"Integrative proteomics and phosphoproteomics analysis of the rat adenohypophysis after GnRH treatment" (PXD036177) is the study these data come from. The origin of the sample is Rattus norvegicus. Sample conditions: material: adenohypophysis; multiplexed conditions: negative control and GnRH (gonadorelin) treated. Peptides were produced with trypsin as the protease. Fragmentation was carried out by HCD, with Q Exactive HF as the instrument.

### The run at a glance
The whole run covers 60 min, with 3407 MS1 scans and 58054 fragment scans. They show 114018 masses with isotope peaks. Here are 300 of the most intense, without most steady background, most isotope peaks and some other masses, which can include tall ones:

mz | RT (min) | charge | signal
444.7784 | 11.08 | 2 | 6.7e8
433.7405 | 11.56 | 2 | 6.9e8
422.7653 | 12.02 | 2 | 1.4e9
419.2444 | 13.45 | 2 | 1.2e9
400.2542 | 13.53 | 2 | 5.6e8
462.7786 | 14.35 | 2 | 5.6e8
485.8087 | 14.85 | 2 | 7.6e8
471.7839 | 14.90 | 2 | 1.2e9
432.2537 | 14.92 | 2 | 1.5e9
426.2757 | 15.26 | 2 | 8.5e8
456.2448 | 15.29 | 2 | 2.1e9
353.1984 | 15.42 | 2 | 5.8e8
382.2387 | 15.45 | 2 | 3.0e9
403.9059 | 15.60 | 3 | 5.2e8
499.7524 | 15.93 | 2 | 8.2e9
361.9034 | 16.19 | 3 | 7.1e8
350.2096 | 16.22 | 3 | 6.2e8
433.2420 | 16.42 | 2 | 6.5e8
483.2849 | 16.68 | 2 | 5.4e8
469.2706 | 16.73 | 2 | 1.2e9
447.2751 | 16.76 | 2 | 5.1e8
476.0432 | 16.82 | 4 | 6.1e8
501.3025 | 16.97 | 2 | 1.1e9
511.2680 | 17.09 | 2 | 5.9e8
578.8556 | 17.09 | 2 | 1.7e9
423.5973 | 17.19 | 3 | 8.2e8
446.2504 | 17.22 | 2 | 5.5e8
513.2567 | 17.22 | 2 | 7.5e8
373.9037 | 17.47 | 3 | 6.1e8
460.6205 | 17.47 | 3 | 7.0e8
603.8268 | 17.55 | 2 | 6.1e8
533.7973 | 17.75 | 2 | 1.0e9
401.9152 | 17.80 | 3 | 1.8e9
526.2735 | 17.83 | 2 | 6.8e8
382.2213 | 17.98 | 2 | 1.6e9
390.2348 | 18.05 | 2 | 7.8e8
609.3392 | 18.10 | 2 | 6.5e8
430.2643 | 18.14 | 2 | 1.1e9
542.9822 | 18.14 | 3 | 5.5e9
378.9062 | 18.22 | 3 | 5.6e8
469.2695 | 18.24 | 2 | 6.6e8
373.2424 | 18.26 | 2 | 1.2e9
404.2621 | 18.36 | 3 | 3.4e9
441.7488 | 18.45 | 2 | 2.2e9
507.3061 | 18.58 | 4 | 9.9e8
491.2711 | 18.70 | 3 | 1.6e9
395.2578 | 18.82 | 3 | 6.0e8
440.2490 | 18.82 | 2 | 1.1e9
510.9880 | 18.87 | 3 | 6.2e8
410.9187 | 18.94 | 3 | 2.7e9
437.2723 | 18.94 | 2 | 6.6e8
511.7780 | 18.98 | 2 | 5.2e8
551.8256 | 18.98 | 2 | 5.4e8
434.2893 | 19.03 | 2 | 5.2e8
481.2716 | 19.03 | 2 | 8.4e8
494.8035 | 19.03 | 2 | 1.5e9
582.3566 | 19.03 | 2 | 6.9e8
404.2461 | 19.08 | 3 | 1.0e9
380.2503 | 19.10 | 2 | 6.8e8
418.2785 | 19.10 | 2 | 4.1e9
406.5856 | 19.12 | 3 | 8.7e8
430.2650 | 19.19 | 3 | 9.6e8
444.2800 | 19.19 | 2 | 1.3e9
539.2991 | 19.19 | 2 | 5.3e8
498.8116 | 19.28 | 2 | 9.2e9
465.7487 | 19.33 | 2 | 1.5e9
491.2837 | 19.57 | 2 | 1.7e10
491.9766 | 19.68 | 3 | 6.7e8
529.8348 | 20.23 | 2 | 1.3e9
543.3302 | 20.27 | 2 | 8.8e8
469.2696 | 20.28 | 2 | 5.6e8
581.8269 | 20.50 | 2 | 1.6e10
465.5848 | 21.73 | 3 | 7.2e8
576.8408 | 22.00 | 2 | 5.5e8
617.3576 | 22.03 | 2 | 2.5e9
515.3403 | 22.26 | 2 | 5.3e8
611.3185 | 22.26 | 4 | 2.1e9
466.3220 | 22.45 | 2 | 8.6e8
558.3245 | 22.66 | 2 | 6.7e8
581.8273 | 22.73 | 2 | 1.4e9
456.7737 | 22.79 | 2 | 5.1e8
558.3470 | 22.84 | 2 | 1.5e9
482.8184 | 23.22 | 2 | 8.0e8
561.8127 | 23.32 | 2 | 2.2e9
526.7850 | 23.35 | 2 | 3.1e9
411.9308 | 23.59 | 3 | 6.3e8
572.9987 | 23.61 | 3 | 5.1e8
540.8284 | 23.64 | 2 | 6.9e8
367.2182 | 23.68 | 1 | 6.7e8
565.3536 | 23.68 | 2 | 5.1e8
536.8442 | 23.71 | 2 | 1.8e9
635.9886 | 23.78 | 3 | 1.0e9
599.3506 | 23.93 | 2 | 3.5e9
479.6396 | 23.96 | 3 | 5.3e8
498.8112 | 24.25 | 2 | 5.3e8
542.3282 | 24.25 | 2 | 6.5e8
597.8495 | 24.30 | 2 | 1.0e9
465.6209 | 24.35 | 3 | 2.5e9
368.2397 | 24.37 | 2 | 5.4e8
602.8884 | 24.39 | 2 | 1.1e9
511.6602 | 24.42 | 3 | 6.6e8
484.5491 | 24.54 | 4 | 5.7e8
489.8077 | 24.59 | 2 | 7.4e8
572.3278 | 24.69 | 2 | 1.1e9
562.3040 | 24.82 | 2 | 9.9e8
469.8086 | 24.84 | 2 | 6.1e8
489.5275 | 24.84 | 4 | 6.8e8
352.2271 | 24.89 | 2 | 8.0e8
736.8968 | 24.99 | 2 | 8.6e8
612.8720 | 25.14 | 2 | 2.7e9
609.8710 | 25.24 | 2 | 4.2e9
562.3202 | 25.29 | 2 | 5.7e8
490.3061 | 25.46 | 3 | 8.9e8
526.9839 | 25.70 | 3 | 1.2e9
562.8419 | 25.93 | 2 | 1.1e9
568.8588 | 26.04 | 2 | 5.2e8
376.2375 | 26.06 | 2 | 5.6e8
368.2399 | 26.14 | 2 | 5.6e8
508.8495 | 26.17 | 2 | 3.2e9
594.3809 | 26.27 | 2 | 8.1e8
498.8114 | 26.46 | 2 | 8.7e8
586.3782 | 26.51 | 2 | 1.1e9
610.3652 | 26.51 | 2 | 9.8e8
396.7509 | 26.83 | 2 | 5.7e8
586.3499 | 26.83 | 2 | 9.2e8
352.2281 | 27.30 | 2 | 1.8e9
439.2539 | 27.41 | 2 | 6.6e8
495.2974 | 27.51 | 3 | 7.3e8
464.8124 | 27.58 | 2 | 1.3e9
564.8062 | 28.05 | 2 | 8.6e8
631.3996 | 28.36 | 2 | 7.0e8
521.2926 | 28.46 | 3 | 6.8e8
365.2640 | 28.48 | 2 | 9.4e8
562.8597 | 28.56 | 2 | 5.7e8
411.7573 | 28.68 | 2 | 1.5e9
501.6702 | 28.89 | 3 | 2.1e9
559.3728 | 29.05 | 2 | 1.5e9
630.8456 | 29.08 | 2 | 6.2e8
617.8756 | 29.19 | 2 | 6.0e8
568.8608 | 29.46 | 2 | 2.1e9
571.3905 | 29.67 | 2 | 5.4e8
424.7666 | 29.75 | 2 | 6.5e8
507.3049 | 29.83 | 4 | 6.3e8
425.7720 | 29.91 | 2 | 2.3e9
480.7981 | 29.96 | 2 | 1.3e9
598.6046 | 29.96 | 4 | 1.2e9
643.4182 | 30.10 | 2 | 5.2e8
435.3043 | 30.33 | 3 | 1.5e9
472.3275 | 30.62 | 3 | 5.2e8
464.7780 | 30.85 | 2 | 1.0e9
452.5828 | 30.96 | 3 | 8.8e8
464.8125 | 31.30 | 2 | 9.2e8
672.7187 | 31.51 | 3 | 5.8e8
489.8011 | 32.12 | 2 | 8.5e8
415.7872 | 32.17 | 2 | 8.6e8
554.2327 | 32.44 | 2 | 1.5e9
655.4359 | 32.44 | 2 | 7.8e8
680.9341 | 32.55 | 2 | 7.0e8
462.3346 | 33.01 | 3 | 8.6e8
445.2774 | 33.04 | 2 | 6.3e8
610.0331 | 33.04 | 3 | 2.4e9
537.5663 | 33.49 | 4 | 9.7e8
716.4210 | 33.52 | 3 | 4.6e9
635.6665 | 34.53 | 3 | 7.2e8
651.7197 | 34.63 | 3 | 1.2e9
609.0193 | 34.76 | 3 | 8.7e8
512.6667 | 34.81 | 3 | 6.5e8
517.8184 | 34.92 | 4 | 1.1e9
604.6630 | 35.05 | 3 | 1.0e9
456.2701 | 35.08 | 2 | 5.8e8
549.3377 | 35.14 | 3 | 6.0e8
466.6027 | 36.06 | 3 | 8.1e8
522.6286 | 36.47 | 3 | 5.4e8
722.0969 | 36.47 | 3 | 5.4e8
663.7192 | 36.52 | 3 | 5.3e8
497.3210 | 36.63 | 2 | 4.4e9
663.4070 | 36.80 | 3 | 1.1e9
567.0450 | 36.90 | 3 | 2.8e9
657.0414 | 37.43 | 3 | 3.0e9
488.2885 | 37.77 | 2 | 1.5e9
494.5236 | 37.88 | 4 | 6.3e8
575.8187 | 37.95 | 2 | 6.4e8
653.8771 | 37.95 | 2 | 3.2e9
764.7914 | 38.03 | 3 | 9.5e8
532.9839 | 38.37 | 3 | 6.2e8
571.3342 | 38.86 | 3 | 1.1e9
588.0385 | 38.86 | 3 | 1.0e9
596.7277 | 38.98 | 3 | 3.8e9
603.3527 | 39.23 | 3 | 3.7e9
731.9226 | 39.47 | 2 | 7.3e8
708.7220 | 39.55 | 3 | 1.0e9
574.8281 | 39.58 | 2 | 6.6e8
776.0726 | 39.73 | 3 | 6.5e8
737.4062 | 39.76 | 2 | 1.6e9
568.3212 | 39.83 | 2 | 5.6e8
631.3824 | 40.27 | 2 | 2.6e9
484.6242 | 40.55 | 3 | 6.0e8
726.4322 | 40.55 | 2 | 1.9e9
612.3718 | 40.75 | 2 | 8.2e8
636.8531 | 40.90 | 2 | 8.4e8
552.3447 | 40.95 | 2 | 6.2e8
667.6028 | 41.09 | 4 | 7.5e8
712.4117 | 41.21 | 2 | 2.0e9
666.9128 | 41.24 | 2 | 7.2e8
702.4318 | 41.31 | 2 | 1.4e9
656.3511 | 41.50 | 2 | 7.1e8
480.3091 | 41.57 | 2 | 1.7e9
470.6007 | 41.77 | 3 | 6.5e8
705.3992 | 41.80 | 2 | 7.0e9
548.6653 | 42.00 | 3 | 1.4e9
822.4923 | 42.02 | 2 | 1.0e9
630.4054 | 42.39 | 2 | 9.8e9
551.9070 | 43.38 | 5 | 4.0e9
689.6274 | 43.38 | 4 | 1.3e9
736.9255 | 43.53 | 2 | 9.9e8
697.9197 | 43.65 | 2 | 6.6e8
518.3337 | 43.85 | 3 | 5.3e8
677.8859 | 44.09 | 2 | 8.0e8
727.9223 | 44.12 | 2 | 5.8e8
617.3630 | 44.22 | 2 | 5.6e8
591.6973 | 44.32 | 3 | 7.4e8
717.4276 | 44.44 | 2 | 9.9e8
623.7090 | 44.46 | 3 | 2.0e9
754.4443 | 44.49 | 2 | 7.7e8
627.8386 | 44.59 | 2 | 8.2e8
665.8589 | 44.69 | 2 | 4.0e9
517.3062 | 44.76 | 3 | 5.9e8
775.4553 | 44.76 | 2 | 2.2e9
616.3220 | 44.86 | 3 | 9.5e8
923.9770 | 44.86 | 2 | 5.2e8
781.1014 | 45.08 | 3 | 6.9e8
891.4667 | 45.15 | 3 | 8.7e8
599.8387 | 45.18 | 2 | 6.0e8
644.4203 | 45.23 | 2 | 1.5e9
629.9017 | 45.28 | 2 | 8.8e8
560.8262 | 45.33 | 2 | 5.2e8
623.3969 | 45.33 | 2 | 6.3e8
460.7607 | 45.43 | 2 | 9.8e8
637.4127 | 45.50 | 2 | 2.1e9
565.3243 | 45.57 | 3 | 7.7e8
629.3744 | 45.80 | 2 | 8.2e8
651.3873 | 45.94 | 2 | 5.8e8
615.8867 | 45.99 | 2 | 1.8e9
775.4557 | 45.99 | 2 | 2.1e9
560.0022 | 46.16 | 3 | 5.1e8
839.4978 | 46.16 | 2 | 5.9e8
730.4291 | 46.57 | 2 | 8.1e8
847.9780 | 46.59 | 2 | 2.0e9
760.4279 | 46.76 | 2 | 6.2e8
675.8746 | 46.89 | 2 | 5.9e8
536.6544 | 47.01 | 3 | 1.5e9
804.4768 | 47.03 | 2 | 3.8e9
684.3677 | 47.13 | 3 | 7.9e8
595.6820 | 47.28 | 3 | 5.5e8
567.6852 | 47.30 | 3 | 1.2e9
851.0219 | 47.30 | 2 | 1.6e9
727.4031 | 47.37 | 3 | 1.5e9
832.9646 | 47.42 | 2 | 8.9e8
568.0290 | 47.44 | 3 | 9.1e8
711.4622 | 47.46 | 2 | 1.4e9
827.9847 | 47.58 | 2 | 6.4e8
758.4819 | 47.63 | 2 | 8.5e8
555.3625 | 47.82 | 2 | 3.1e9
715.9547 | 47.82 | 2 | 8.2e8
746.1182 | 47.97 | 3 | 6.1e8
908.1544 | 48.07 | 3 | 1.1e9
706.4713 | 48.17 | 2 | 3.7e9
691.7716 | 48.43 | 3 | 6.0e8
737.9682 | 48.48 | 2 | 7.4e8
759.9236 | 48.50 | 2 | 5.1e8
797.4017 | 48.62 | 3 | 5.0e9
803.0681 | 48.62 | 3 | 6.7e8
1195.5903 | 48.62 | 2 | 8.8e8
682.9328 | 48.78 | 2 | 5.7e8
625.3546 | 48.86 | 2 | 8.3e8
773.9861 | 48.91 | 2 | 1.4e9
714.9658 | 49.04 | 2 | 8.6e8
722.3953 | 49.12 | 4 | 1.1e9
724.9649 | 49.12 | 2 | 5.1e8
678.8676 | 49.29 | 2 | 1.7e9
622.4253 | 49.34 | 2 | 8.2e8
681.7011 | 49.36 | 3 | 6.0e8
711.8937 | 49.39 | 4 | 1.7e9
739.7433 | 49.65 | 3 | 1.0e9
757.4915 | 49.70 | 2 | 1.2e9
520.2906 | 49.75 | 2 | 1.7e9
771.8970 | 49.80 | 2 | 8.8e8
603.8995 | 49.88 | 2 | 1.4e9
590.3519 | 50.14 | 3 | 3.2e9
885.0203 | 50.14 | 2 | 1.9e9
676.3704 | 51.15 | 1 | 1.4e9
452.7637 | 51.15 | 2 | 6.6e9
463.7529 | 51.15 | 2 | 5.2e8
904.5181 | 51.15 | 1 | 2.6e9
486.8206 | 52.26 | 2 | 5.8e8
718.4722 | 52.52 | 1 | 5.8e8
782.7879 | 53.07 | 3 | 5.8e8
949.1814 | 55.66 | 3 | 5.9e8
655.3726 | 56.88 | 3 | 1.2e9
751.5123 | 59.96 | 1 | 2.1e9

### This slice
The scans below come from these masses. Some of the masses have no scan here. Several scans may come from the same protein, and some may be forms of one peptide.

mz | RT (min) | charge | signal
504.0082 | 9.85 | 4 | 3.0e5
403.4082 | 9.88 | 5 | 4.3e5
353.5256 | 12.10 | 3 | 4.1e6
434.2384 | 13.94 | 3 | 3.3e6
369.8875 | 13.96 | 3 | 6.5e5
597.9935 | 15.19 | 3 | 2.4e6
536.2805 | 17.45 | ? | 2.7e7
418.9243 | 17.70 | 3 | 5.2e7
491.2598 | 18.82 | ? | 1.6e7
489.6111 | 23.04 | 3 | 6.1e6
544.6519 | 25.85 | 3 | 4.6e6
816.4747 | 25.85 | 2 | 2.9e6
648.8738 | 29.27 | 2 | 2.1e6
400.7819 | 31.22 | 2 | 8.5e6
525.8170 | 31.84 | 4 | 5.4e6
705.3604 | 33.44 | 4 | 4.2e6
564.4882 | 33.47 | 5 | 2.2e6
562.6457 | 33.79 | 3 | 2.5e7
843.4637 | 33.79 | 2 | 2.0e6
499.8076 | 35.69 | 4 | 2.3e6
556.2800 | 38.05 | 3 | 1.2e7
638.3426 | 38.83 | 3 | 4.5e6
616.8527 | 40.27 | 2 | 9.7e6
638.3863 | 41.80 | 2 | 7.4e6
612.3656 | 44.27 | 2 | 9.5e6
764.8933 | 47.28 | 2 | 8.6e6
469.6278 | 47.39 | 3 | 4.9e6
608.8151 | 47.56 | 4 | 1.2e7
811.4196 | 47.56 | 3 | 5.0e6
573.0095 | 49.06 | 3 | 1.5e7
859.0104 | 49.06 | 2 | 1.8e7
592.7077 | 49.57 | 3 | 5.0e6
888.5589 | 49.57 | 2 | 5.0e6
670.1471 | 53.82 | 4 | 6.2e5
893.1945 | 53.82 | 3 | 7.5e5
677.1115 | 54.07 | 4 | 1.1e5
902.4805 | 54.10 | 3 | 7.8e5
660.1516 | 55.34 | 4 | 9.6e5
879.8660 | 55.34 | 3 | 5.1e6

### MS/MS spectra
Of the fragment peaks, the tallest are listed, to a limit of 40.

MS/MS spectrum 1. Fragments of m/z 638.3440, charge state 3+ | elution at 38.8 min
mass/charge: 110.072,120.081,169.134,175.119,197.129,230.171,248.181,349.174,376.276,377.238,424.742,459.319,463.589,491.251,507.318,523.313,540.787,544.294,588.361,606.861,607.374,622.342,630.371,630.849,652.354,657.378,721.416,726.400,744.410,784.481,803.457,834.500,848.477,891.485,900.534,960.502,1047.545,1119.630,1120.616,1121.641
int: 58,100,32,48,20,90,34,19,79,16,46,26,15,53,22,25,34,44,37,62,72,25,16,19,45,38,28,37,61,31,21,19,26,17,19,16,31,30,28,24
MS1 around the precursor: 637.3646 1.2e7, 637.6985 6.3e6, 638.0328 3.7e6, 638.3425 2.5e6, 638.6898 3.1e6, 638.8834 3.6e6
Fragment annotation: 376.276: y1; 523.313: y2; 652.354: y3; 848.477: y5; 424.742: y5++; 544.294: b3; 657.378: b4; 744.410: b5; 891.485: b6; 784.481: y5-CH4SO; 726.400: b5-H2O; 960.502: b7-H2O; 120.081: imm. F; 230.171: whole tag
Match: (+229.16)-QADLSFSSPVEM(+15.99)K(+229.16)
Match confidence: 0.99

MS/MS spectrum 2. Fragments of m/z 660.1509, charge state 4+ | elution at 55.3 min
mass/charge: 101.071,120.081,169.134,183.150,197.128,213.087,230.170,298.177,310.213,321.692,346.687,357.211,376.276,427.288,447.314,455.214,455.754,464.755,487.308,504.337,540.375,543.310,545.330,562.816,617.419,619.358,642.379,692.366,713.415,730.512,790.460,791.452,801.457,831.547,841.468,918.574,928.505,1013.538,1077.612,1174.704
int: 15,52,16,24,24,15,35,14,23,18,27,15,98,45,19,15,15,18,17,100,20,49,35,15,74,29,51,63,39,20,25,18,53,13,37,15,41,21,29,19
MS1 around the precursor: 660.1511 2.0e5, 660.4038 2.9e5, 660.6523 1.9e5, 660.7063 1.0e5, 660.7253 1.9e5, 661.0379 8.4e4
Fragment annotation: 376.276: y1; 504.337: y2; 617.419: y3; 730.512: y4; 831.547: y5; 918.574: y6; 1174.704: y10; 543.310: b3; 642.379: b4; 713.415: b5; 841.468: b6; 928.505: b7; 487.308: y2-NH3; 169.134: int. PV-CO; 197.128: int. PV; 310.213: int. PVL; 101.071: imm. Q; 230.170: whole tag
Match: (+229.16)-NAQVAQSPVLLLGGAASTLLQK(+229.16)
Match confidence: 0.99

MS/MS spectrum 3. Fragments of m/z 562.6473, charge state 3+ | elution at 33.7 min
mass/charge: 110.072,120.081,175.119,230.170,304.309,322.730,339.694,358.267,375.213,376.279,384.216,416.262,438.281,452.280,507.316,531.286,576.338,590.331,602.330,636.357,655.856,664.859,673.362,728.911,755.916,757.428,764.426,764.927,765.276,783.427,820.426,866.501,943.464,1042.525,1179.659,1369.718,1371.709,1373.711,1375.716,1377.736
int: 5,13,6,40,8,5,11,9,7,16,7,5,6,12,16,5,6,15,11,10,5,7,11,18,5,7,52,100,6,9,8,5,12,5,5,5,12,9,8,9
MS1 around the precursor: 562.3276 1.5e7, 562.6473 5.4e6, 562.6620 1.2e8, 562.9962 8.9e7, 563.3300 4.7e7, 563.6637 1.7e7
Fragment annotation: 175.119: y1; 416.262: y4; 531.286: y5; 602.330: y6; 673.362: y7; 820.426: y8; 384.216: b5++; 866.501: b6; 339.694: b4-H2O++; 375.213: b5-H2O++; 110.072: imm. H; 120.081: imm. F; 230.170: whole tag
Match: (+229.16)-HEVTAVFAADAVAR
Match confidence: 0.99
Probably mixed in: (+229.16)-GK(+229.16)VC(+57.02)FEMK(+229.16)/3 at m/z 562.66, with 376.279: y1; 507.316: y2; 636.357: y3; 783.427: y4; 943.464: y5; 1042.525: y6; 1179.659: b6

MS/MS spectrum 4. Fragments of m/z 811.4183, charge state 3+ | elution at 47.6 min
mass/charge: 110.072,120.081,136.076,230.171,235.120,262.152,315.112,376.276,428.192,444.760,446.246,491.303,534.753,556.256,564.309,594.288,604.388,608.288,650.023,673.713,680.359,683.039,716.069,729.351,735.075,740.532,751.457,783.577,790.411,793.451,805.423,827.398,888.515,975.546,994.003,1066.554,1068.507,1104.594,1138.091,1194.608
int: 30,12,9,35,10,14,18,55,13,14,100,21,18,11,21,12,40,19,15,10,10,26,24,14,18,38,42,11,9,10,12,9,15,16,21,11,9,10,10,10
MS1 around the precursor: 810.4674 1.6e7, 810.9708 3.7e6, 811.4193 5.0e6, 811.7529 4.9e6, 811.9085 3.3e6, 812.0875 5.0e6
Fragment annotation: 376.276: y1; 491.303: y2; 604.388: y3; 751.457: y4; 888.515: y5; 444.760: y5++; 975.546: y6; 1104.594: y7; 994.003: y14++; 446.246: b2; 680.359: b4; 1068.507: b7; 534.753: b7++; 608.288: b8++; 729.351: b10++; 235.120: int. PH; 110.072: imm. H; 120.081: imm. F; 230.171: whole tag
Match: (+229.16)-TDPHLC(+57.02)DFLESHFLDK(+229.16)
Match confidence: 0.99

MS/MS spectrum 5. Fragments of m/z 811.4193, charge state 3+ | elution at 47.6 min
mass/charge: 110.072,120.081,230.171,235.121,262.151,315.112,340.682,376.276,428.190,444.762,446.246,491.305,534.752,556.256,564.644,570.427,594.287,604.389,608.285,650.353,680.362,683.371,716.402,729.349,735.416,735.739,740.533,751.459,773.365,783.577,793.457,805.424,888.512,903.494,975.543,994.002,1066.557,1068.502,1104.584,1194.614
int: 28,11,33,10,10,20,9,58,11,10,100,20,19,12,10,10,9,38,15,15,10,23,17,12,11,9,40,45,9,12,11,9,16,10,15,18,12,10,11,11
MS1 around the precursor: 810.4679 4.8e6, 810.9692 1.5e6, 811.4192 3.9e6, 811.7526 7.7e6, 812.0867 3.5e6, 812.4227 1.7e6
Same precursor as scan 4 and at about the same time. Recurring here: scan 4's y2, y3, y4, y5, y5++, y6, y7 and y14++.
Fragment annotation: 376.276: y1; 491.305: y2; 604.389: y3; 751.459: y4; 888.512: y5; 444.762: y5++; 975.543: y6; 1104.584: y7; 994.002: y14++; 446.246: b2; 680.362: b4; 340.682: b4++; 1068.502: b7; 534.752: b7++; 608.285: b8++; 729.349: b10++; 805.424: p-H2O+++; 235.121: int. PH; 110.072: imm. H; 120.081: imm. F; 230.171: whole tag
Match: (+229.16)-TDPHLC(+57.02)DFLESHFLDK(+229.16)
Match confidence: 0.99

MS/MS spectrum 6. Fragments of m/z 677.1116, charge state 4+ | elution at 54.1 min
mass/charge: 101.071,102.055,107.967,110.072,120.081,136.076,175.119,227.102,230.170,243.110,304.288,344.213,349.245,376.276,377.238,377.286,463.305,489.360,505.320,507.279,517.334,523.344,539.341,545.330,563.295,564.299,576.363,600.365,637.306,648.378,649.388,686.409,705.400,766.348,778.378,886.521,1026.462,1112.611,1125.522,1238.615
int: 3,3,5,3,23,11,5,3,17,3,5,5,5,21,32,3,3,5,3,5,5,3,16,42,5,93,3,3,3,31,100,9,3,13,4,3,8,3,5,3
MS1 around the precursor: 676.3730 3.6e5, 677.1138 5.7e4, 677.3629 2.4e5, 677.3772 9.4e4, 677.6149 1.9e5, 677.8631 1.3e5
Fragment annotation: 376.276: y1; 539.341: y2; 686.409: y3; 886.521: y5; 1112.611: y7; 637.306: b3; 766.348: b4; 1026.462: b6; 1125.522: b7; 1238.615: b8; 101.071: imm. Q; 102.055: imm. E; 120.081: imm. F; 136.076: imm. Y; 230.170: whole tag
Match: (+229.16)-EYDEPYVLLQNPESLFYK(+229.16)
Match confidence: 0.99

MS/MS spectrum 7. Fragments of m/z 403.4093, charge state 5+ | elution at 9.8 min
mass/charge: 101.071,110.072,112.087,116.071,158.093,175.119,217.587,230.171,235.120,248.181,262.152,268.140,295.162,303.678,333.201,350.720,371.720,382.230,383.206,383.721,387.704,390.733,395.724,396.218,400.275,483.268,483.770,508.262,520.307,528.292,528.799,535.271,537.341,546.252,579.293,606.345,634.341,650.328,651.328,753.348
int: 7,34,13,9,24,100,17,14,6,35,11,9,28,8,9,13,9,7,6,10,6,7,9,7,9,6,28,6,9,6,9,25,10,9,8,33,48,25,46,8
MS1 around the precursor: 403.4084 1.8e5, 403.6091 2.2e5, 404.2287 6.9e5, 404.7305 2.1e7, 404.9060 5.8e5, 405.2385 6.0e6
Fragment annotation: 175.119: y1; 753.348: y6; 400.275: b2; 333.201: b4++; 158.093: y1-NH3; 101.071: imm. Q; 110.072: imm. H; 112.087: imm. R-NH3; 230.171: whole tag
Match: (+229.16)-VAHQPPYTHPHC(+57.02)SPR
Match confidence: 0.90

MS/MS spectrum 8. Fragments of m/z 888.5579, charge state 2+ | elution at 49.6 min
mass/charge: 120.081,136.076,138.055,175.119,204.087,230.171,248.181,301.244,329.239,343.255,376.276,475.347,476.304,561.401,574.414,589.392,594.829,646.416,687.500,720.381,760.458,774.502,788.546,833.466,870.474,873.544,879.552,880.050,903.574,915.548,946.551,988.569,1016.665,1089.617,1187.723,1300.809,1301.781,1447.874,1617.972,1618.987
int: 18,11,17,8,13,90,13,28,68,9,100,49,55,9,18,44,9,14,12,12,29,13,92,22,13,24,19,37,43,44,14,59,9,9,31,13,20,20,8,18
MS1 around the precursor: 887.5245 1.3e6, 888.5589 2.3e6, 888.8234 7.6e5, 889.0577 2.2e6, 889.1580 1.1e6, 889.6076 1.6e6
Fragment annotation: 376.276: y1; 475.347: y2; 574.414: y3; 687.500: y4; 788.546: y5; 903.574: y6; 1016.665: y7; 1187.723: y9; 1300.809: y10; 1447.874: y11; 329.239: b1; 476.304: b2; 589.392: b3; 646.416: b4; 760.458: b5; 873.544: b6; 988.569: b7; 1089.617: b8; 1301.781: b10; 301.244: a1; 561.401: a3; 879.552: p-H2O++; 880.050: p-NH3++; 120.081: imm. F; 230.171: whole tag
Match: (+229.16)-VFIGNLN(+0.98)TLVVK(+229.16)
Match confidence: 0.99

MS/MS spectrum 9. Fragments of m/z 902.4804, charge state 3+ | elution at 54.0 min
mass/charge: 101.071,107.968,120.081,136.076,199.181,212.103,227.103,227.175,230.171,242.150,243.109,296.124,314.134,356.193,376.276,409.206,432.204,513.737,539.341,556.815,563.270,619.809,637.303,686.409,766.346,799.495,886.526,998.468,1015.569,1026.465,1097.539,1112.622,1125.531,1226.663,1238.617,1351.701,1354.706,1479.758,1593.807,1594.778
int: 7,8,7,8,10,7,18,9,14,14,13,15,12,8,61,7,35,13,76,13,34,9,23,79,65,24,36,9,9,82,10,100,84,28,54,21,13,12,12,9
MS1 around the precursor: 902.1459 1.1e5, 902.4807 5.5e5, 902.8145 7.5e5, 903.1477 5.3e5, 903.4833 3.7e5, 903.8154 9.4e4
Same neutral mass as scan 6, at another charge and at about the same time. Recurring here: scan 6's b6, b7, b8, y1, y2, y3, y5 and y7.
Fragment annotation: 376.276: y1; 539.341: y2; 686.409: y3; 799.495: y4; 886.526: y5; 1015.569: y6; 1112.622: y7; 556.815: y7++; 1226.663: y8; 637.303: b3; 766.346: b4; 1026.465: b6; 1125.531: b7; 1238.617: b8; 1351.701: b9; 1479.758: b10; 1593.807: b11; 998.468: a6; 1097.539: a7; 199.181: int. LL-CO; 212.103: int. NP; 227.103: int. EP; 227.175: int. LL; 242.150: int. LQ; 243.109: int. QN; 296.124: int. PES-H2O; 314.134: int. PES; 356.193: int. LQN; 101.071: imm. Q; 120.081: imm. F; 136.076: imm. Y; 230.171: whole tag
Match: (+229.16)-EYDEPYVLLQNPESLFYK(+229.16)
Match confidence: 0.99

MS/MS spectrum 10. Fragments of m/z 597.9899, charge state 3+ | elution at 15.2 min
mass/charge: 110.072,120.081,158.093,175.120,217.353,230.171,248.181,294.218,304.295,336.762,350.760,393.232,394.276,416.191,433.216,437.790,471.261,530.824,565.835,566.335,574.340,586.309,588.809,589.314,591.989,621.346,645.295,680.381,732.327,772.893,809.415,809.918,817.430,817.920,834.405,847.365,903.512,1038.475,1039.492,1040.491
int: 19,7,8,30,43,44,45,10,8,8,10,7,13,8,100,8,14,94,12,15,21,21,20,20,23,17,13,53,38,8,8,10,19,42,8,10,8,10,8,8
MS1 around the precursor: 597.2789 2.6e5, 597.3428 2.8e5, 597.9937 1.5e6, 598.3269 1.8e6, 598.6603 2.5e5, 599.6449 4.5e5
Fragment annotation: 175.120: y1; 433.216: y4; 645.295: y6; 732.327: y7; 294.218: b1++; 350.760: b2++; 394.276: b3++; 437.790: b4++; 530.824: b6++; 574.340: b7++; 680.381: b9++; 158.093: y1-NH3; 416.191: y4-NH3; 591.989: p-H2O+++; 230.171: whole tag
Match: (+229.16)-K(+229.16)LSSADSPDSGNR
Match confidence: 0.90

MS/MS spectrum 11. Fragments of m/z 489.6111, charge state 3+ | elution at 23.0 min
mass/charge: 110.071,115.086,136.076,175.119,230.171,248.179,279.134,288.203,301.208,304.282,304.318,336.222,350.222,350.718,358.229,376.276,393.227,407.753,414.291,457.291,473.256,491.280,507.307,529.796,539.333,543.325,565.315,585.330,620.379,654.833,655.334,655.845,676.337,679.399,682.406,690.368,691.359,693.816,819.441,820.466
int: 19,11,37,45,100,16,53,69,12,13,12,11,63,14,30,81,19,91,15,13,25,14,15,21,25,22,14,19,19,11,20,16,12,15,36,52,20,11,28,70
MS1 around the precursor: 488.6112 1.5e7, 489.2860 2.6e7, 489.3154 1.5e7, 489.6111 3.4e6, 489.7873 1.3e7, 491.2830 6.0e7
Fragment annotation: -
Match: unidentified

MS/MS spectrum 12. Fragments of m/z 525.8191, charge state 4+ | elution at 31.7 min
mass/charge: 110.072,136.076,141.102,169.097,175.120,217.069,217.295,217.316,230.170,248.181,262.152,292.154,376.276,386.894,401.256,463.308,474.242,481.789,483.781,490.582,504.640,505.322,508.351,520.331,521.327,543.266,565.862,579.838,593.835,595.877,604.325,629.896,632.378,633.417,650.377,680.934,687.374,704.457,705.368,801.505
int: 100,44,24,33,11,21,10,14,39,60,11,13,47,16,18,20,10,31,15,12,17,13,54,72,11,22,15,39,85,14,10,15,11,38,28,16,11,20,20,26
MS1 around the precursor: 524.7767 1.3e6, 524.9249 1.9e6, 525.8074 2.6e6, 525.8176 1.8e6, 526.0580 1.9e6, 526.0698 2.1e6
Fragment annotation: 376.276: y1; 463.308: y2; 520.331: y3; 633.417: y4; 704.457: y5; 801.505: y6; 401.256: y6++; 481.789: b4++; 593.835: b6++; 650.377: b7++; 141.102: int. PA-CO; 169.097: int. PA; 110.072: imm. H; 136.076: imm. Y; 230.170: whole tag
Match: (+229.16)-K(+229.16)YPDSHLPALGSK(+229.16)
Match confidence: 0.99

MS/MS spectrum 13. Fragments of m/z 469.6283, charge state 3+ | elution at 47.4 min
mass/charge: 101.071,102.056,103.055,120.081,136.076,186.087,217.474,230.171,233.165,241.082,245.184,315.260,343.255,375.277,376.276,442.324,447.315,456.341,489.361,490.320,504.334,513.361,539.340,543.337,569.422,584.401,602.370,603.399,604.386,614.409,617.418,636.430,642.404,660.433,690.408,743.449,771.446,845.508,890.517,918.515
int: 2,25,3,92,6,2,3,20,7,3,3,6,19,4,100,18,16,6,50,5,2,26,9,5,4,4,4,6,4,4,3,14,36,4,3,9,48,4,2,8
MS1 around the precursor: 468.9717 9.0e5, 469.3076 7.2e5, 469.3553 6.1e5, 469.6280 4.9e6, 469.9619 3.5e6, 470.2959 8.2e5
Fragment annotation: 376.276: y1; 489.361: y2; 245.184: y2++; 636.430: y3; 343.255: b1; 442.324: b2; 513.361: b3; 642.404: b4; 771.446: b5; 918.515: b6; 315.260: a1; 614.409: a4; 743.449: a5; 890.517: a6; 102.056: imm. E; 120.081: imm. F; 230.171: whole tag
Match: (+229.16)-IVAEEFLK(+229.16)
Match confidence: 0.99

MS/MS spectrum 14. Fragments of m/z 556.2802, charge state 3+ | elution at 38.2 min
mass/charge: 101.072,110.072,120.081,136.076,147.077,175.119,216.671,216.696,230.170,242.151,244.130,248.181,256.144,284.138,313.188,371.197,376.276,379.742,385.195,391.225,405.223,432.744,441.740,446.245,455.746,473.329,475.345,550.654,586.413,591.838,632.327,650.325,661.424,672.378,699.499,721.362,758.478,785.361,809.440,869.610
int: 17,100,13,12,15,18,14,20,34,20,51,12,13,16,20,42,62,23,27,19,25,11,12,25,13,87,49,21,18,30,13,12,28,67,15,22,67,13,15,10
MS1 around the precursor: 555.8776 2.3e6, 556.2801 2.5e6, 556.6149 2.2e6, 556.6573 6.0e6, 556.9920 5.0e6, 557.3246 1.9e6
Fragment annotation: 175.119: y1; 785.361: y7; 446.245: b2; 632.327: b3; 385.195: b4++; 441.740: b5++; 650.325: y6-CH4SO; 721.362: y7-CH4SO; 110.072: imm. H; 120.081: imm. F; 230.170: whole tag
Match: (+229.16)-TDWHLAFTGM(+15.99)SR
Match confidence: 0.90

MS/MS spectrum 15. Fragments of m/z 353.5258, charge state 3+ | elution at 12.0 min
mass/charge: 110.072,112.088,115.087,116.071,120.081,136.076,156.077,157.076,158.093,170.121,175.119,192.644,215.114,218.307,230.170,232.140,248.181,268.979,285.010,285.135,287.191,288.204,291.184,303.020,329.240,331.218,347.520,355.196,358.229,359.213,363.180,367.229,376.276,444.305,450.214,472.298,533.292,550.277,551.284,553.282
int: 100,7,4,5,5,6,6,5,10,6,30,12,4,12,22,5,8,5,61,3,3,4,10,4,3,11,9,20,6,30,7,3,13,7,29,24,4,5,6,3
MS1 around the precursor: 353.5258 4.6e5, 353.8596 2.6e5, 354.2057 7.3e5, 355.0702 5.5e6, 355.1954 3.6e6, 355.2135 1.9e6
Fragment annotation: 175.119: y1; 232.140: y2; 363.180: y3; 450.214: y4; 359.213: b1; 472.298: b2; 158.093: y1-NH3; 215.114: y2-NH3; 285.135: y5-H2O++; 331.218: a1; 444.305: a2; 347.520: p-H2O+++; 110.072: imm. H; 112.088: imm. R-NH3; 230.170: whole tag
Match: (+229.16)-ELHSMGR
Match confidence: 0.99

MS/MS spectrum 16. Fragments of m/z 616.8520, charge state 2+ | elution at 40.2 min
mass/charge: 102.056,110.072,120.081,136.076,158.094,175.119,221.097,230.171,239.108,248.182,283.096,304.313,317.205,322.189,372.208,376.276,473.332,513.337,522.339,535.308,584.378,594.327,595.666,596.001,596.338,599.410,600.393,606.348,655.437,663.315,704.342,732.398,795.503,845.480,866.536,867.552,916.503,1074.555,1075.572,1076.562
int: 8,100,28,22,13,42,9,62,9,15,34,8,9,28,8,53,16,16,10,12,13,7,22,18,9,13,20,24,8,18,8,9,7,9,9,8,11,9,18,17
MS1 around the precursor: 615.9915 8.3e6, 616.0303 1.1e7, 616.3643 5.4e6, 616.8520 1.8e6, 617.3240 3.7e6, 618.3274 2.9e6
Fragment annotation: 175.119: y1; 317.205: b1; 732.398: b5; 845.480: b6; 916.503: b7; 158.094: y1-NH3; 230.171: whole tag
Match: (+229.16)-SWASALAAAR
Match confidence: 0.90

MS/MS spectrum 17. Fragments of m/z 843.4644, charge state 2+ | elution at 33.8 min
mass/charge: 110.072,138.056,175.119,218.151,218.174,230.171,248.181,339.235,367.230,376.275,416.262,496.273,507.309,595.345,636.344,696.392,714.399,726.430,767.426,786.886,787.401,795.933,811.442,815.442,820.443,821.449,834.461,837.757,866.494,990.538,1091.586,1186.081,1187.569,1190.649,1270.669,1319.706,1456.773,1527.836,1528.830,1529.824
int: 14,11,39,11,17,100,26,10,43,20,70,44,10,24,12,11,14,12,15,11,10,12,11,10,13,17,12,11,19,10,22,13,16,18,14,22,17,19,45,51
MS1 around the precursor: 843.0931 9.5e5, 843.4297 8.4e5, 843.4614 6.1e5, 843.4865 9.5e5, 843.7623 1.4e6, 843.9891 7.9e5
The same neutral mass as scan 3, at another charge and at about the same time. Shared peaks include that scan's b6, y1 and y4.
Fragment annotation: 175.119: y1; 416.262: y4; 990.538: y10; 1091.586: y11; 1190.649: y12; 1319.706: y13; 367.230: b1; 496.273: b2; 595.345: b3; 696.392: b4; 767.426: b5; 866.494: b6; 1270.669: b10; 339.235: a1; 834.461: p-H2O++; 110.072: imm. H; 230.171: whole tag
Match: (+229.16)-HEVTAVFAADAVAR
Match confidence: 0.99

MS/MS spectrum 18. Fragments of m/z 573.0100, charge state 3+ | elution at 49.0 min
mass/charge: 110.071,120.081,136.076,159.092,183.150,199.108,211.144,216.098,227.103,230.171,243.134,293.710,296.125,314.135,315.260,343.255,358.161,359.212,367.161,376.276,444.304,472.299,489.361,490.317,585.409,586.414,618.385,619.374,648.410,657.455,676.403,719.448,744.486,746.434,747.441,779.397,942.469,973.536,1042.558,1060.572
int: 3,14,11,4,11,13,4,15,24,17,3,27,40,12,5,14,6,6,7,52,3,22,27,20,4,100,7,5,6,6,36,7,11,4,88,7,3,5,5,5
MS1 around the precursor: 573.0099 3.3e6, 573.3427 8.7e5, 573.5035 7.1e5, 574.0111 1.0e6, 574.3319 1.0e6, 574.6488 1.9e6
Fragment annotation: 376.276: y1; 489.361: y2; 586.414: y3; 293.710: y3++; 657.455: y4; 744.486: y5; 343.255: b1; 676.403: b3; 747.441: b4; 973.536: b6; 1060.572: b7; 1042.558: b7-H2O; 315.260: a1; 648.410: a3; 719.448: a4; 183.150: int. PL-CO; 199.108: int. PE-CO; 211.144: int. PL; 227.103: int. PE; 296.125: int. PES-H2O; 314.135: int. PES; 120.081: imm. F; 159.092: imm. W; 230.171: whole tag
Match: (+229.16)-IFWAPESAPLK(+229.16)
Match confidence: 0.99

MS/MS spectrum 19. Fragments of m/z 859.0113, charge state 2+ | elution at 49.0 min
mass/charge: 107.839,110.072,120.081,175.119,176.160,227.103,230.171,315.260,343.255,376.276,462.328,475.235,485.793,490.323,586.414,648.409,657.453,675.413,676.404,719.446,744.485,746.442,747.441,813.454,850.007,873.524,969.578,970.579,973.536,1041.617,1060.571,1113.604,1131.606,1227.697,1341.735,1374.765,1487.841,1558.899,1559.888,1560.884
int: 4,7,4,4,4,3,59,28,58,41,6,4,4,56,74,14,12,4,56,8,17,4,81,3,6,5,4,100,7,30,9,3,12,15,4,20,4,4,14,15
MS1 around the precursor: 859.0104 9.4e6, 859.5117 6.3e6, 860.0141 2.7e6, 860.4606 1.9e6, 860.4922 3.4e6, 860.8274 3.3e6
The same neutral mass as scan 18, in a different charge state and at about the same time. The peaks in common include scan 18's b3, b4, b6, b7, y1, y3, y4 and y5.
Fragment annotation: 376.276: y1; 586.414: y3; 657.453: y4; 744.485: y5; 873.524: y6; 970.579: y7; 485.793: y7++; 1041.617: y8; 1227.697: y9; 1374.765: y10; 343.255: b1; 490.323: b2; 676.404: b3; 747.441: b4; 973.536: b6; 1060.571: b7; 1131.606: b8; 1341.735: b10; 1113.604: b8-H2O; 315.260: a1; 462.328: a2; 648.409: a3; 719.446: a4; 850.007: p-H2O++; 227.103: int. PE; 120.081: imm. F; 230.171: whole tag
Match: (+229.16)-IFWAPESAPLK(+229.16)
Match confidence: 0.99

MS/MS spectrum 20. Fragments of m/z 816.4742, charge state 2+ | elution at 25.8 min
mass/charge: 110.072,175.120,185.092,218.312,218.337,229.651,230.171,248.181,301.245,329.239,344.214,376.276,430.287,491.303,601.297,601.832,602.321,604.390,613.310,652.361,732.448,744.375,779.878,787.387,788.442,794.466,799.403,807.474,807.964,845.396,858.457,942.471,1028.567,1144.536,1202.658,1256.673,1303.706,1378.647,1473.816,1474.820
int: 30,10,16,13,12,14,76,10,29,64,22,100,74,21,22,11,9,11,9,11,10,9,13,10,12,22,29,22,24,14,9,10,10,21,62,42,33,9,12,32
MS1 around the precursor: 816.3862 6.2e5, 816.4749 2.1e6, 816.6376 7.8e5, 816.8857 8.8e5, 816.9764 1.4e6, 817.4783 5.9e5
Fragment annotation: 376.276: y1; 491.303: y2; 604.390: y3; 732.448: y4; 1202.658: y9; 601.832: y9++; 1303.706: y10; 652.361: y10++; 329.239: b1; 430.287: b2; 1028.567: b8; 1256.673: b10; 301.245: a1; 807.474: p-H2O++; 807.964: p-NH3++; 185.092: int. PS; 230.171: whole tag
Match: (+229.16)-VTPSGTQQIDK(+229.16)
Match confidence: 0.99
Probably mixed in: (+229.16)-NPC(+57.02)PTPPYHHQMPPPHSDTVEFYQR/4 at m/z 816.14, with 175.120: y1; 601.297: b3; 613.310: y4; 799.403: b5; 942.471: y7; 1144.536: y9; 1378.647: y11

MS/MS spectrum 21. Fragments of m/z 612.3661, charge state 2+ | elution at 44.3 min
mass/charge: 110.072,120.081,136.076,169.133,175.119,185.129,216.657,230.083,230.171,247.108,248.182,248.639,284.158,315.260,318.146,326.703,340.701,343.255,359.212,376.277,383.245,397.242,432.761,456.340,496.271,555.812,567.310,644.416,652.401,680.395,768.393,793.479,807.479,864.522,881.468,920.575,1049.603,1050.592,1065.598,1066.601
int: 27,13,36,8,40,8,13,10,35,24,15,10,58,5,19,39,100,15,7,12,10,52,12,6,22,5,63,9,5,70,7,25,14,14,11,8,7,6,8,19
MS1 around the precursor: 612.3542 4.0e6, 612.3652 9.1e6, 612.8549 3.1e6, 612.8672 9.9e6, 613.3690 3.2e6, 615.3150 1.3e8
Fragment annotation: 175.119: y1; 768.393: y6; 881.468: y7; 343.255: b1; 456.340: b2; 644.416: b4; 807.479: b5; 920.575: b6; 1049.603: b7; 315.260: a1; 136.076: imm. Y; 230.171: whole tag
Match: (+229.16)-LLSTYLER
Match confidence: 0.99

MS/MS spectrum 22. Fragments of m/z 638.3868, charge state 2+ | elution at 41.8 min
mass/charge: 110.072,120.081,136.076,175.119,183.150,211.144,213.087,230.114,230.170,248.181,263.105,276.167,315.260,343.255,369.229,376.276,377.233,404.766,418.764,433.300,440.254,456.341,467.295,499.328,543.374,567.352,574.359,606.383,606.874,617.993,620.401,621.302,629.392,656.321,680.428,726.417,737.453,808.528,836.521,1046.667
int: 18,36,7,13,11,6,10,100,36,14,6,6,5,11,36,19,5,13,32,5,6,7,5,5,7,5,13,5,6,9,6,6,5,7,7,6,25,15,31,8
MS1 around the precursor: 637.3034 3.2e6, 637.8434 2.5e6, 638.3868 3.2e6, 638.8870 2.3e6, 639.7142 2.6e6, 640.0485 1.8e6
Fragment annotation: 230.114: y2; 440.254: y4; 343.255: b1; 456.341: b2; 543.374: b3; 680.428: b4; 737.453: b5; 369.229: b5++; 836.521: b6; 418.764: b6++; 467.295: b7++; 1046.667: b8; 213.087: y2-NH3; 315.260: a1; 808.528: a6; 183.150: int. PL-CO; 211.144: int. PL; 110.072: imm. H; 230.170: whole tag
Match: (+229.16)-LLSHGVPLPN
Match confidence: 0.99

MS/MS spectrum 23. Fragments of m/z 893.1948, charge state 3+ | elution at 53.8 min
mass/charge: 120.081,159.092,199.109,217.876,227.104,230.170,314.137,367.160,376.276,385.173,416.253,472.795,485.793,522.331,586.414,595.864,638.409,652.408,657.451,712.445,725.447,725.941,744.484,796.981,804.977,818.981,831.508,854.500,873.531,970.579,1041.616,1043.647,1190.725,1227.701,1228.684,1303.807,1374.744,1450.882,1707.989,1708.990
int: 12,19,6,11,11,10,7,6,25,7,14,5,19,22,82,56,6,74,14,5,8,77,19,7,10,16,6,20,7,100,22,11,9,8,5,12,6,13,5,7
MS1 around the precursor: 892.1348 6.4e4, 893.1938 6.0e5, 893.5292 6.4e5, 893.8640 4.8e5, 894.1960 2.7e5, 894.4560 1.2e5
Relative to scan 18, the neutral mass is about 960.55 Da heavier. Shared peaks include scan 18's y1, y3, y4 and y5. Shifted by that mass: that scan's b1 to 1303.807 (b7 here), b4 to 1707.989 (b10 here).
Fragment annotation: 376.276: y1; 586.414: y3; 657.451: y4; 744.484: y5; 873.531: y6; 970.579: y7; 485.793: y7++; 1041.616: y8; 1227.701: y9; 416.253: b3++; 472.795: b4++; 1043.647: b5; 522.331: b5++; 1190.725: b6; 595.864: b6++; 1303.807: b7; 652.408: b7++; 1450.882: b8; 725.941: b8++; 818.981: b9++; 1707.989: b10; 854.500: b10++; 199.109: int. PE-CO; 227.104: int. PE; 314.137: int. PES; 385.173: int. APES; 120.081: imm. F; 159.092: imm. W; 230.170: whole tag; 1708.990: b10 13C
Match: (+229.16)-K(+229.16)EDLVFIFWAPESAPLK(+229.16)
Match confidence: 0.99

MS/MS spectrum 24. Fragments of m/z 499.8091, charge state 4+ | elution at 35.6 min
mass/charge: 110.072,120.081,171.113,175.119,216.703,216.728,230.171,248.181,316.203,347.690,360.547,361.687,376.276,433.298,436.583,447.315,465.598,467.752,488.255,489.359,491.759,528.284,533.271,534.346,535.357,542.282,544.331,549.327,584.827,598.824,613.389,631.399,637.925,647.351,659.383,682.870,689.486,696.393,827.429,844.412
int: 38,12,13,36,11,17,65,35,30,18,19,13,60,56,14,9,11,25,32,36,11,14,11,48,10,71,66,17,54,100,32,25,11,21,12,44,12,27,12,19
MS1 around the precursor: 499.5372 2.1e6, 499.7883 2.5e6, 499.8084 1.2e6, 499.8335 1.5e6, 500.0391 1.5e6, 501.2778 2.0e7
Fragment annotation: 376.276: y1; 489.359: y2; 637.925: y7++; 488.255: b2; 361.687: b4++; 360.547: b5+++; 436.583: b7+++; 465.598: b8+++; 110.072: imm. H; 230.171: whole tag
Match: (+229.16)-EEPHK(+229.16)LDSLLK(+229.16)
Match confidence: 0.99

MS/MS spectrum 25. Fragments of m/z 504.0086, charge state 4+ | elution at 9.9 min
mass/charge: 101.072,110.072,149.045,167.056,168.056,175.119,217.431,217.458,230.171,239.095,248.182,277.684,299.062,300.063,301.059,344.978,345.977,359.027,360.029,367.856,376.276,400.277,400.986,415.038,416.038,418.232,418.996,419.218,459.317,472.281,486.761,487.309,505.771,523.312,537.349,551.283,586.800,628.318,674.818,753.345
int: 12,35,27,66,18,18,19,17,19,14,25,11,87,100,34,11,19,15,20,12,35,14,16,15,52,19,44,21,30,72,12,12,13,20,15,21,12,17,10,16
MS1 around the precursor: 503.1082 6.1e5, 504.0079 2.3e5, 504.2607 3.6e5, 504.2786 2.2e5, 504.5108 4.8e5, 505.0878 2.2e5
The same neutral mass as scan 7, in a different charge state and at about the same time. The peaks in common include that scan's b2, y1 and y6.
Fragment annotation: 175.119: y1; 753.345: y6; 674.818: y11++; 400.277: b2; 101.072: imm. Q; 110.072: imm. H; 230.171: whole tag
Match: (+229.16)-VAHQPPYTHPHC(+57.02)SPR
Match confidence: 0.90

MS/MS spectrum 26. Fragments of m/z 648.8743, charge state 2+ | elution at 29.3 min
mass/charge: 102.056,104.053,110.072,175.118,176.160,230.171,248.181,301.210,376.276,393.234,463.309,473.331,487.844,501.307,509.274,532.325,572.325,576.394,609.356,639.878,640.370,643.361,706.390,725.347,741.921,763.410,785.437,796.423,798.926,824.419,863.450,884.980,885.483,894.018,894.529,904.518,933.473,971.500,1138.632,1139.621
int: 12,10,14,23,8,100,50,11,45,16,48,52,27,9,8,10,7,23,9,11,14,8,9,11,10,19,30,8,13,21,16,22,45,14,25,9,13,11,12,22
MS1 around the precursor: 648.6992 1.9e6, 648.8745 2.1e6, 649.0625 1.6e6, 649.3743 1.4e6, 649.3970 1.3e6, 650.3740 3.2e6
Fragment annotation: 376.276: y1; 473.331: y2; 904.518: y6; 393.234: b1; 725.347: b4; 824.419: b5; 796.423: a5; 104.053: imm. M; 230.171: whole tag
Match: (+229.16)-YMNSVPK(+229.16)
Match confidence: 0.98

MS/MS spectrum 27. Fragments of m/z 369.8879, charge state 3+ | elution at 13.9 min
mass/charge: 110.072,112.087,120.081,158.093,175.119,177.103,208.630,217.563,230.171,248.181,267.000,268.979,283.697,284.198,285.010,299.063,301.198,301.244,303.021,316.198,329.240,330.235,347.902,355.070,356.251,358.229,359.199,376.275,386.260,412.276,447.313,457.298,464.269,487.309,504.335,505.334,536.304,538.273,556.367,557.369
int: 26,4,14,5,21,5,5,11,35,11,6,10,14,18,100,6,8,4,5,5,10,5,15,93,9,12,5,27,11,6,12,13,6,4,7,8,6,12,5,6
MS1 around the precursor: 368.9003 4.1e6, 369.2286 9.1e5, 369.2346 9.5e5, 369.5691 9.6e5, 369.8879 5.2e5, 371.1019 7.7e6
Fragment annotation: 175.119: y1; 538.273: y4; 358.229: b1; 457.298: b2; 158.093: y1-NH3; 330.235: a1; 110.072: imm. H; 112.087: imm. R-NH3; 230.171: whole tag
Match: (+229.16)-QVLPHER
Match confidence: 0.98

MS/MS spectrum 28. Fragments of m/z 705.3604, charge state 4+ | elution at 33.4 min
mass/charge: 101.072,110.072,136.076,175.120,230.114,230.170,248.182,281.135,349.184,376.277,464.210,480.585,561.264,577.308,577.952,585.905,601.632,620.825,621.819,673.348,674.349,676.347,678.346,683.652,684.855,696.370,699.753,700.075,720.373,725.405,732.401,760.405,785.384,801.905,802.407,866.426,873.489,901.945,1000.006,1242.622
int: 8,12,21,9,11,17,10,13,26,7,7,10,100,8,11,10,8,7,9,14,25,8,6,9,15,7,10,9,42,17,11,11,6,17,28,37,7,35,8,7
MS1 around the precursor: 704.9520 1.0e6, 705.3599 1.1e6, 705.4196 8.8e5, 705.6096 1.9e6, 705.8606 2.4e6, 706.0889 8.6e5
Fragment annotation: 175.120: y1; 349.184: y3; 464.210: y4; 561.264: y5; 281.135: y5++; 674.349: y6; 802.407: y7; 732.401: b4; 577.308: b8++; 620.825: b9++; 684.855: b10++; 720.373: b11++; 480.585: b11+++; 801.905: b12++; 866.426: b13++; 577.952: b13+++; 901.945: b14++; 601.632: b14+++; 785.384: y7-NH3; 676.347: b10-NH3++; 1000.006: b16-H2O++; 230.114: int. TQ; 101.072: imm. Q; 110.072: imm. H; 136.076: imm. Y; 230.170: whole tag
Match: (+229.16)-HHLDLGHNSQAYEALTQIPDSSR
Match confidence: 0.99

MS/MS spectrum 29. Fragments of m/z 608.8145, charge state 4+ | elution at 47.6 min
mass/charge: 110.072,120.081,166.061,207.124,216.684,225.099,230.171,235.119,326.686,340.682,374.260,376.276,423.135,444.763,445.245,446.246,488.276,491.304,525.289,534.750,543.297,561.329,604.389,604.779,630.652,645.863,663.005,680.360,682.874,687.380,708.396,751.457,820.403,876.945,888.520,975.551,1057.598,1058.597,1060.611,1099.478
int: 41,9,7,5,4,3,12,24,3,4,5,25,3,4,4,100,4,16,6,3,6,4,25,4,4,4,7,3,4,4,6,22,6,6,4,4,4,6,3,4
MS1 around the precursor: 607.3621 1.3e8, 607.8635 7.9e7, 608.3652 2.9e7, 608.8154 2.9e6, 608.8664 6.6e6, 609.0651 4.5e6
The same neutral mass as scan 4, in a different charge state and at about the same time. Shared peaks include that scan's b7++, y1, y2, y3, y4, y5, y5++ and y6.
Fragment annotation: 376.276: y1; 491.304: y2; 604.389: y3; 751.457: y4; 888.520: y5; 444.763: y5++; 975.551: y6; 488.276: y6++; 682.874: y9++; 820.403: y11++; 876.945: y12++; 630.652: y13+++; 663.005: y14+++; 446.246: b2; 543.297: b3; 680.360: b4; 340.682: b4++; 534.750: b7++; 525.289: b3-H2O; 207.124: int. PH-CO; 225.099: int. SH; 235.119: int. PH; 423.135: int. C(+57.02)DF; 110.072: imm. H; 120.081: imm. F; 230.171: whole tag
Match: (+229.16)-TDPHLC(+57.02)DFLESHFLDK(+229.16)
Match confidence: 0.99

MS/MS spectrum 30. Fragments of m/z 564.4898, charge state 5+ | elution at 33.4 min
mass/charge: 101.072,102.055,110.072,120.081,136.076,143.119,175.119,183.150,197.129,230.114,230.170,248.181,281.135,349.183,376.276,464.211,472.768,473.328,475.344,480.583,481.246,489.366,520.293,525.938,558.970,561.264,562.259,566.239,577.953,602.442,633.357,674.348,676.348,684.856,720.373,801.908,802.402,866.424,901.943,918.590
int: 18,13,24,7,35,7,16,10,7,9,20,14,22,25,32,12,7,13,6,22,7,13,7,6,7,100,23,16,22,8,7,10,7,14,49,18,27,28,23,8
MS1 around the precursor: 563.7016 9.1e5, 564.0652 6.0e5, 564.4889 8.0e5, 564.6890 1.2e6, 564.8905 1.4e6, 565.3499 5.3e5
The same neutral mass as scan 28, at another charge and at about the same time. Shared peaks include scan 28's b14++, y1, y3, y4, y5, y5++, y6 and y7.
Fragment annotation: 175.119: y1; 349.183: y3; 464.211: y4; 561.264: y5; 281.135: y5++; 674.348: y6; 802.402: y7; 684.856: b10++; 720.373: b11++; 480.583: b11+++; 801.908: b12++; 866.424: b13++; 577.953: b13+++; 901.943: b14++; 230.114: int. TQ; 101.072: imm. Q; 102.055: imm. E; 110.072: imm. H; 136.076: imm. Y; 230.170: whole tag
Match: (+229.16)-HHLDLGHNSQAYEALTQIPDSSR
Match confidence: 0.99

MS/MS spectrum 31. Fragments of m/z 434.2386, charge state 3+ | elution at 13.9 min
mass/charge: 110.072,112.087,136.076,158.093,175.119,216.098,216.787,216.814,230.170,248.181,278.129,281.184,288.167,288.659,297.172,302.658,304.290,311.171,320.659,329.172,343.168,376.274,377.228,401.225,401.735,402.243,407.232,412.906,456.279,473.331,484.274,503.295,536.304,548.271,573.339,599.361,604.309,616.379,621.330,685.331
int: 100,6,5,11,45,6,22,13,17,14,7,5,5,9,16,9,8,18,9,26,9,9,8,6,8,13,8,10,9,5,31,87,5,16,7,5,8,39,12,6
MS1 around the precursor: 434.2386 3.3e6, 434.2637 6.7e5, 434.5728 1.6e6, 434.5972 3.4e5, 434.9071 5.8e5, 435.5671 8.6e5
Fragment annotation: 175.119: y1; 402.243: y3; 503.295: y4; 616.379: y5; 548.271: b3; 685.331: b4; 343.168: b4++; 158.093: y1-NH3; 484.274: b3-CH4SO; 621.330: b4-CH4SO; 412.906: p-CH4SO+++; 216.098: int. TN; 110.072: imm. H; 112.087: imm. R-NH3; 230.170: whole tag
Match: (+229.16)-M(+15.99)GNHLTNLR
Match confidence: 0.99

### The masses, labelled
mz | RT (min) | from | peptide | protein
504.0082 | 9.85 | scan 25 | (+229.16)-VAHQPPYTHPHC(+57.02)SPR | Erbin
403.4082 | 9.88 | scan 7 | (+229.16)-VAHQPPYTHPHC(+57.02)SPR | Erbin
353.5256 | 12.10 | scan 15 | (+229.16)-ELHSMGR | Erbin
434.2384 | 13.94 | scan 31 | (+229.16)-M(+15.99)GNHLTNLR | Ftl1 (or a close relative)
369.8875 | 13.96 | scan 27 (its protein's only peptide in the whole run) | (+229.16)-QVLPHER | Slc29a2 (rests on one peptide)
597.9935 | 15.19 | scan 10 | (+229.16)-K(+229.16)LSSADSPDSGNR | Etl4
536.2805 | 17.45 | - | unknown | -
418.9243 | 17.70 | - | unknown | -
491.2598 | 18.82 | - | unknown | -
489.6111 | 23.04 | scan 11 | unknown | -
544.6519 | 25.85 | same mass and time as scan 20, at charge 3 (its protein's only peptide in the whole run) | (+229.16)-VTPSGTQQIDK(+229.16) | Scyl2 (rests on one peptide)
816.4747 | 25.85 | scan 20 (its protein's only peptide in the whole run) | (+229.16)-VTPSGTQQIDK(+229.16) | Scyl2 (rests on one peptide)
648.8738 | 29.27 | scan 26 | (+229.16)-YMNSVPK(+229.16) | Erbin
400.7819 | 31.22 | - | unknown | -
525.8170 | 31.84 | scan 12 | (+229.16)-K(+229.16)YPDSHLPALGSK(+229.16) | Etl4
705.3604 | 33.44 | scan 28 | (+229.16)-HHLDLGHNSQAYEALTQIPDSSR | Nup160
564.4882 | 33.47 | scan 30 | (+229.16)-HHLDLGHNSQAYEALTQIPDSSR | Nup160
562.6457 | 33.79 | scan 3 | (+229.16)-HEVTAVFAADAVAR | Ilvbl
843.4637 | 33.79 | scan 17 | (+229.16)-HEVTAVFAADAVAR | Ilvbl
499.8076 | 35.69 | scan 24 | (+229.16)-EEPHK(+229.16)LDSLLK(+229.16) | Etl4
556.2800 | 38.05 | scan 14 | (+229.16)-TDWHLAFTGM(+15.99)SR | Prrc1
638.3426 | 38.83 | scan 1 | (+229.16)-QADLSFSSPVEM(+15.99)K(+229.16) | Hnrnpc
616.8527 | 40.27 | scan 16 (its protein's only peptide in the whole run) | (+229.16)-SWASALAAAR | Cers1 (rests on one peptide)
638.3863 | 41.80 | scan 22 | (+229.16)-LLSHGVPLPN | Nup160
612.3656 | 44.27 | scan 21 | (+229.16)-LLSTYLER | Nup160
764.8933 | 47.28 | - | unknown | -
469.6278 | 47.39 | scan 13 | (+229.16)-IVAEEFLK(+229.16) | Arpc4
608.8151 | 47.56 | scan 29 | (+229.16)-TDPHLC(+57.02)DFLESHFLDK(+229.16) | Ftl1 (or a close relative)
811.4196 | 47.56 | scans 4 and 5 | (+229.16)-TDPHLC(+57.02)DFLESHFLDK(+229.16) | Ftl1 (or a close relative)
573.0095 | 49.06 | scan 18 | (+229.16)-IFWAPESAPLK(+229.16) | Cfl1
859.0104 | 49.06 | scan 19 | (+229.16)-IFWAPESAPLK(+229.16) | Cfl1
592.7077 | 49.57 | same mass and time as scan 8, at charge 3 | (+229.16)-VFIGNLN(+0.98)TLVVK(+229.16) | Hnrnpc
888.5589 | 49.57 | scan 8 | (+229.16)-VFIGNLN(+0.98)TLVVK(+229.16) | Hnrnpc
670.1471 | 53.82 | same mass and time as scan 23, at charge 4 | (+229.16)-K(+229.16)EDLVFIFWAPESAPLK(+229.16) | Cfl1
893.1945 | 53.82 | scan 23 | (+229.16)-K(+229.16)EDLVFIFWAPESAPLK(+229.16) | Cfl1
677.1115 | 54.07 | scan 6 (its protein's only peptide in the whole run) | (+229.16)-EYDEPYVLLQNPESLFYK(+229.16) | Abcc4 (rests on one peptide)
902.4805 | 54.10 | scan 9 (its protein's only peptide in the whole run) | (+229.16)-EYDEPYVLLQNPESLFYK(+229.16) | Abcc4 (rests on one peptide)
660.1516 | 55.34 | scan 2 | (+229.16)-NAQVAQSPVLLLGGAASTLLQK(+229.16) | Ilvbl
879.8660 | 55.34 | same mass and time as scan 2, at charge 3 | (+229.16)-NAQVAQSPVLLLGGAASTLLQK(+229.16) | Ilvbl

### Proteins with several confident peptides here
- Scans 1 and 8: 2 peptides of Heterogeneous nuclear ribonucleoprotein C (Hnrnpc, G3V9R8). These scans cover residues 18-29 and 210-222 of its 298 residues.
- Scans 2, 3 and 17: 2 peptides of 2-hydroxyacyl-CoA lyase 2 (Ilvbl, A6K931). These scans cover residues 137-150 and 175-196 of its 672 residues.
- Scans 4, 5, 29 and 31: 2 peptides of Ferritin light chain 1 (Ftl1, P02793). These scans cover residues 122-137 and 145-153 of its 183 residues. Each could also come from a close relative.
- Scans 7, 15, 25 and 26: 3 peptides of Erbin (Erbin, A0A8I6AE43). These scans cover residues 551-557, 1103-1109 and 1337-1351 of its 1451 residues.
- Scans 10, 12 and 24: 3 peptides of Enhancer trap locus 4 (Etl4, A0A8I6GEH8). These scans cover residues 509-521, 847-857 and 1595-1607 of its 1992 residues.
- Scans 18, 19 and 23: 2 peptides of Cofilin-1 (Cfl1, P45592). These scans cover residues 96-112 of its 166 residues.
- Scans 21, 22, 28 and 30: 3 peptides of Nucleoporin 160 (Nup160, D3ZBL6). These scans cover residues 977-999, 1261-1268 and 1284-1293 of its 1406 residues.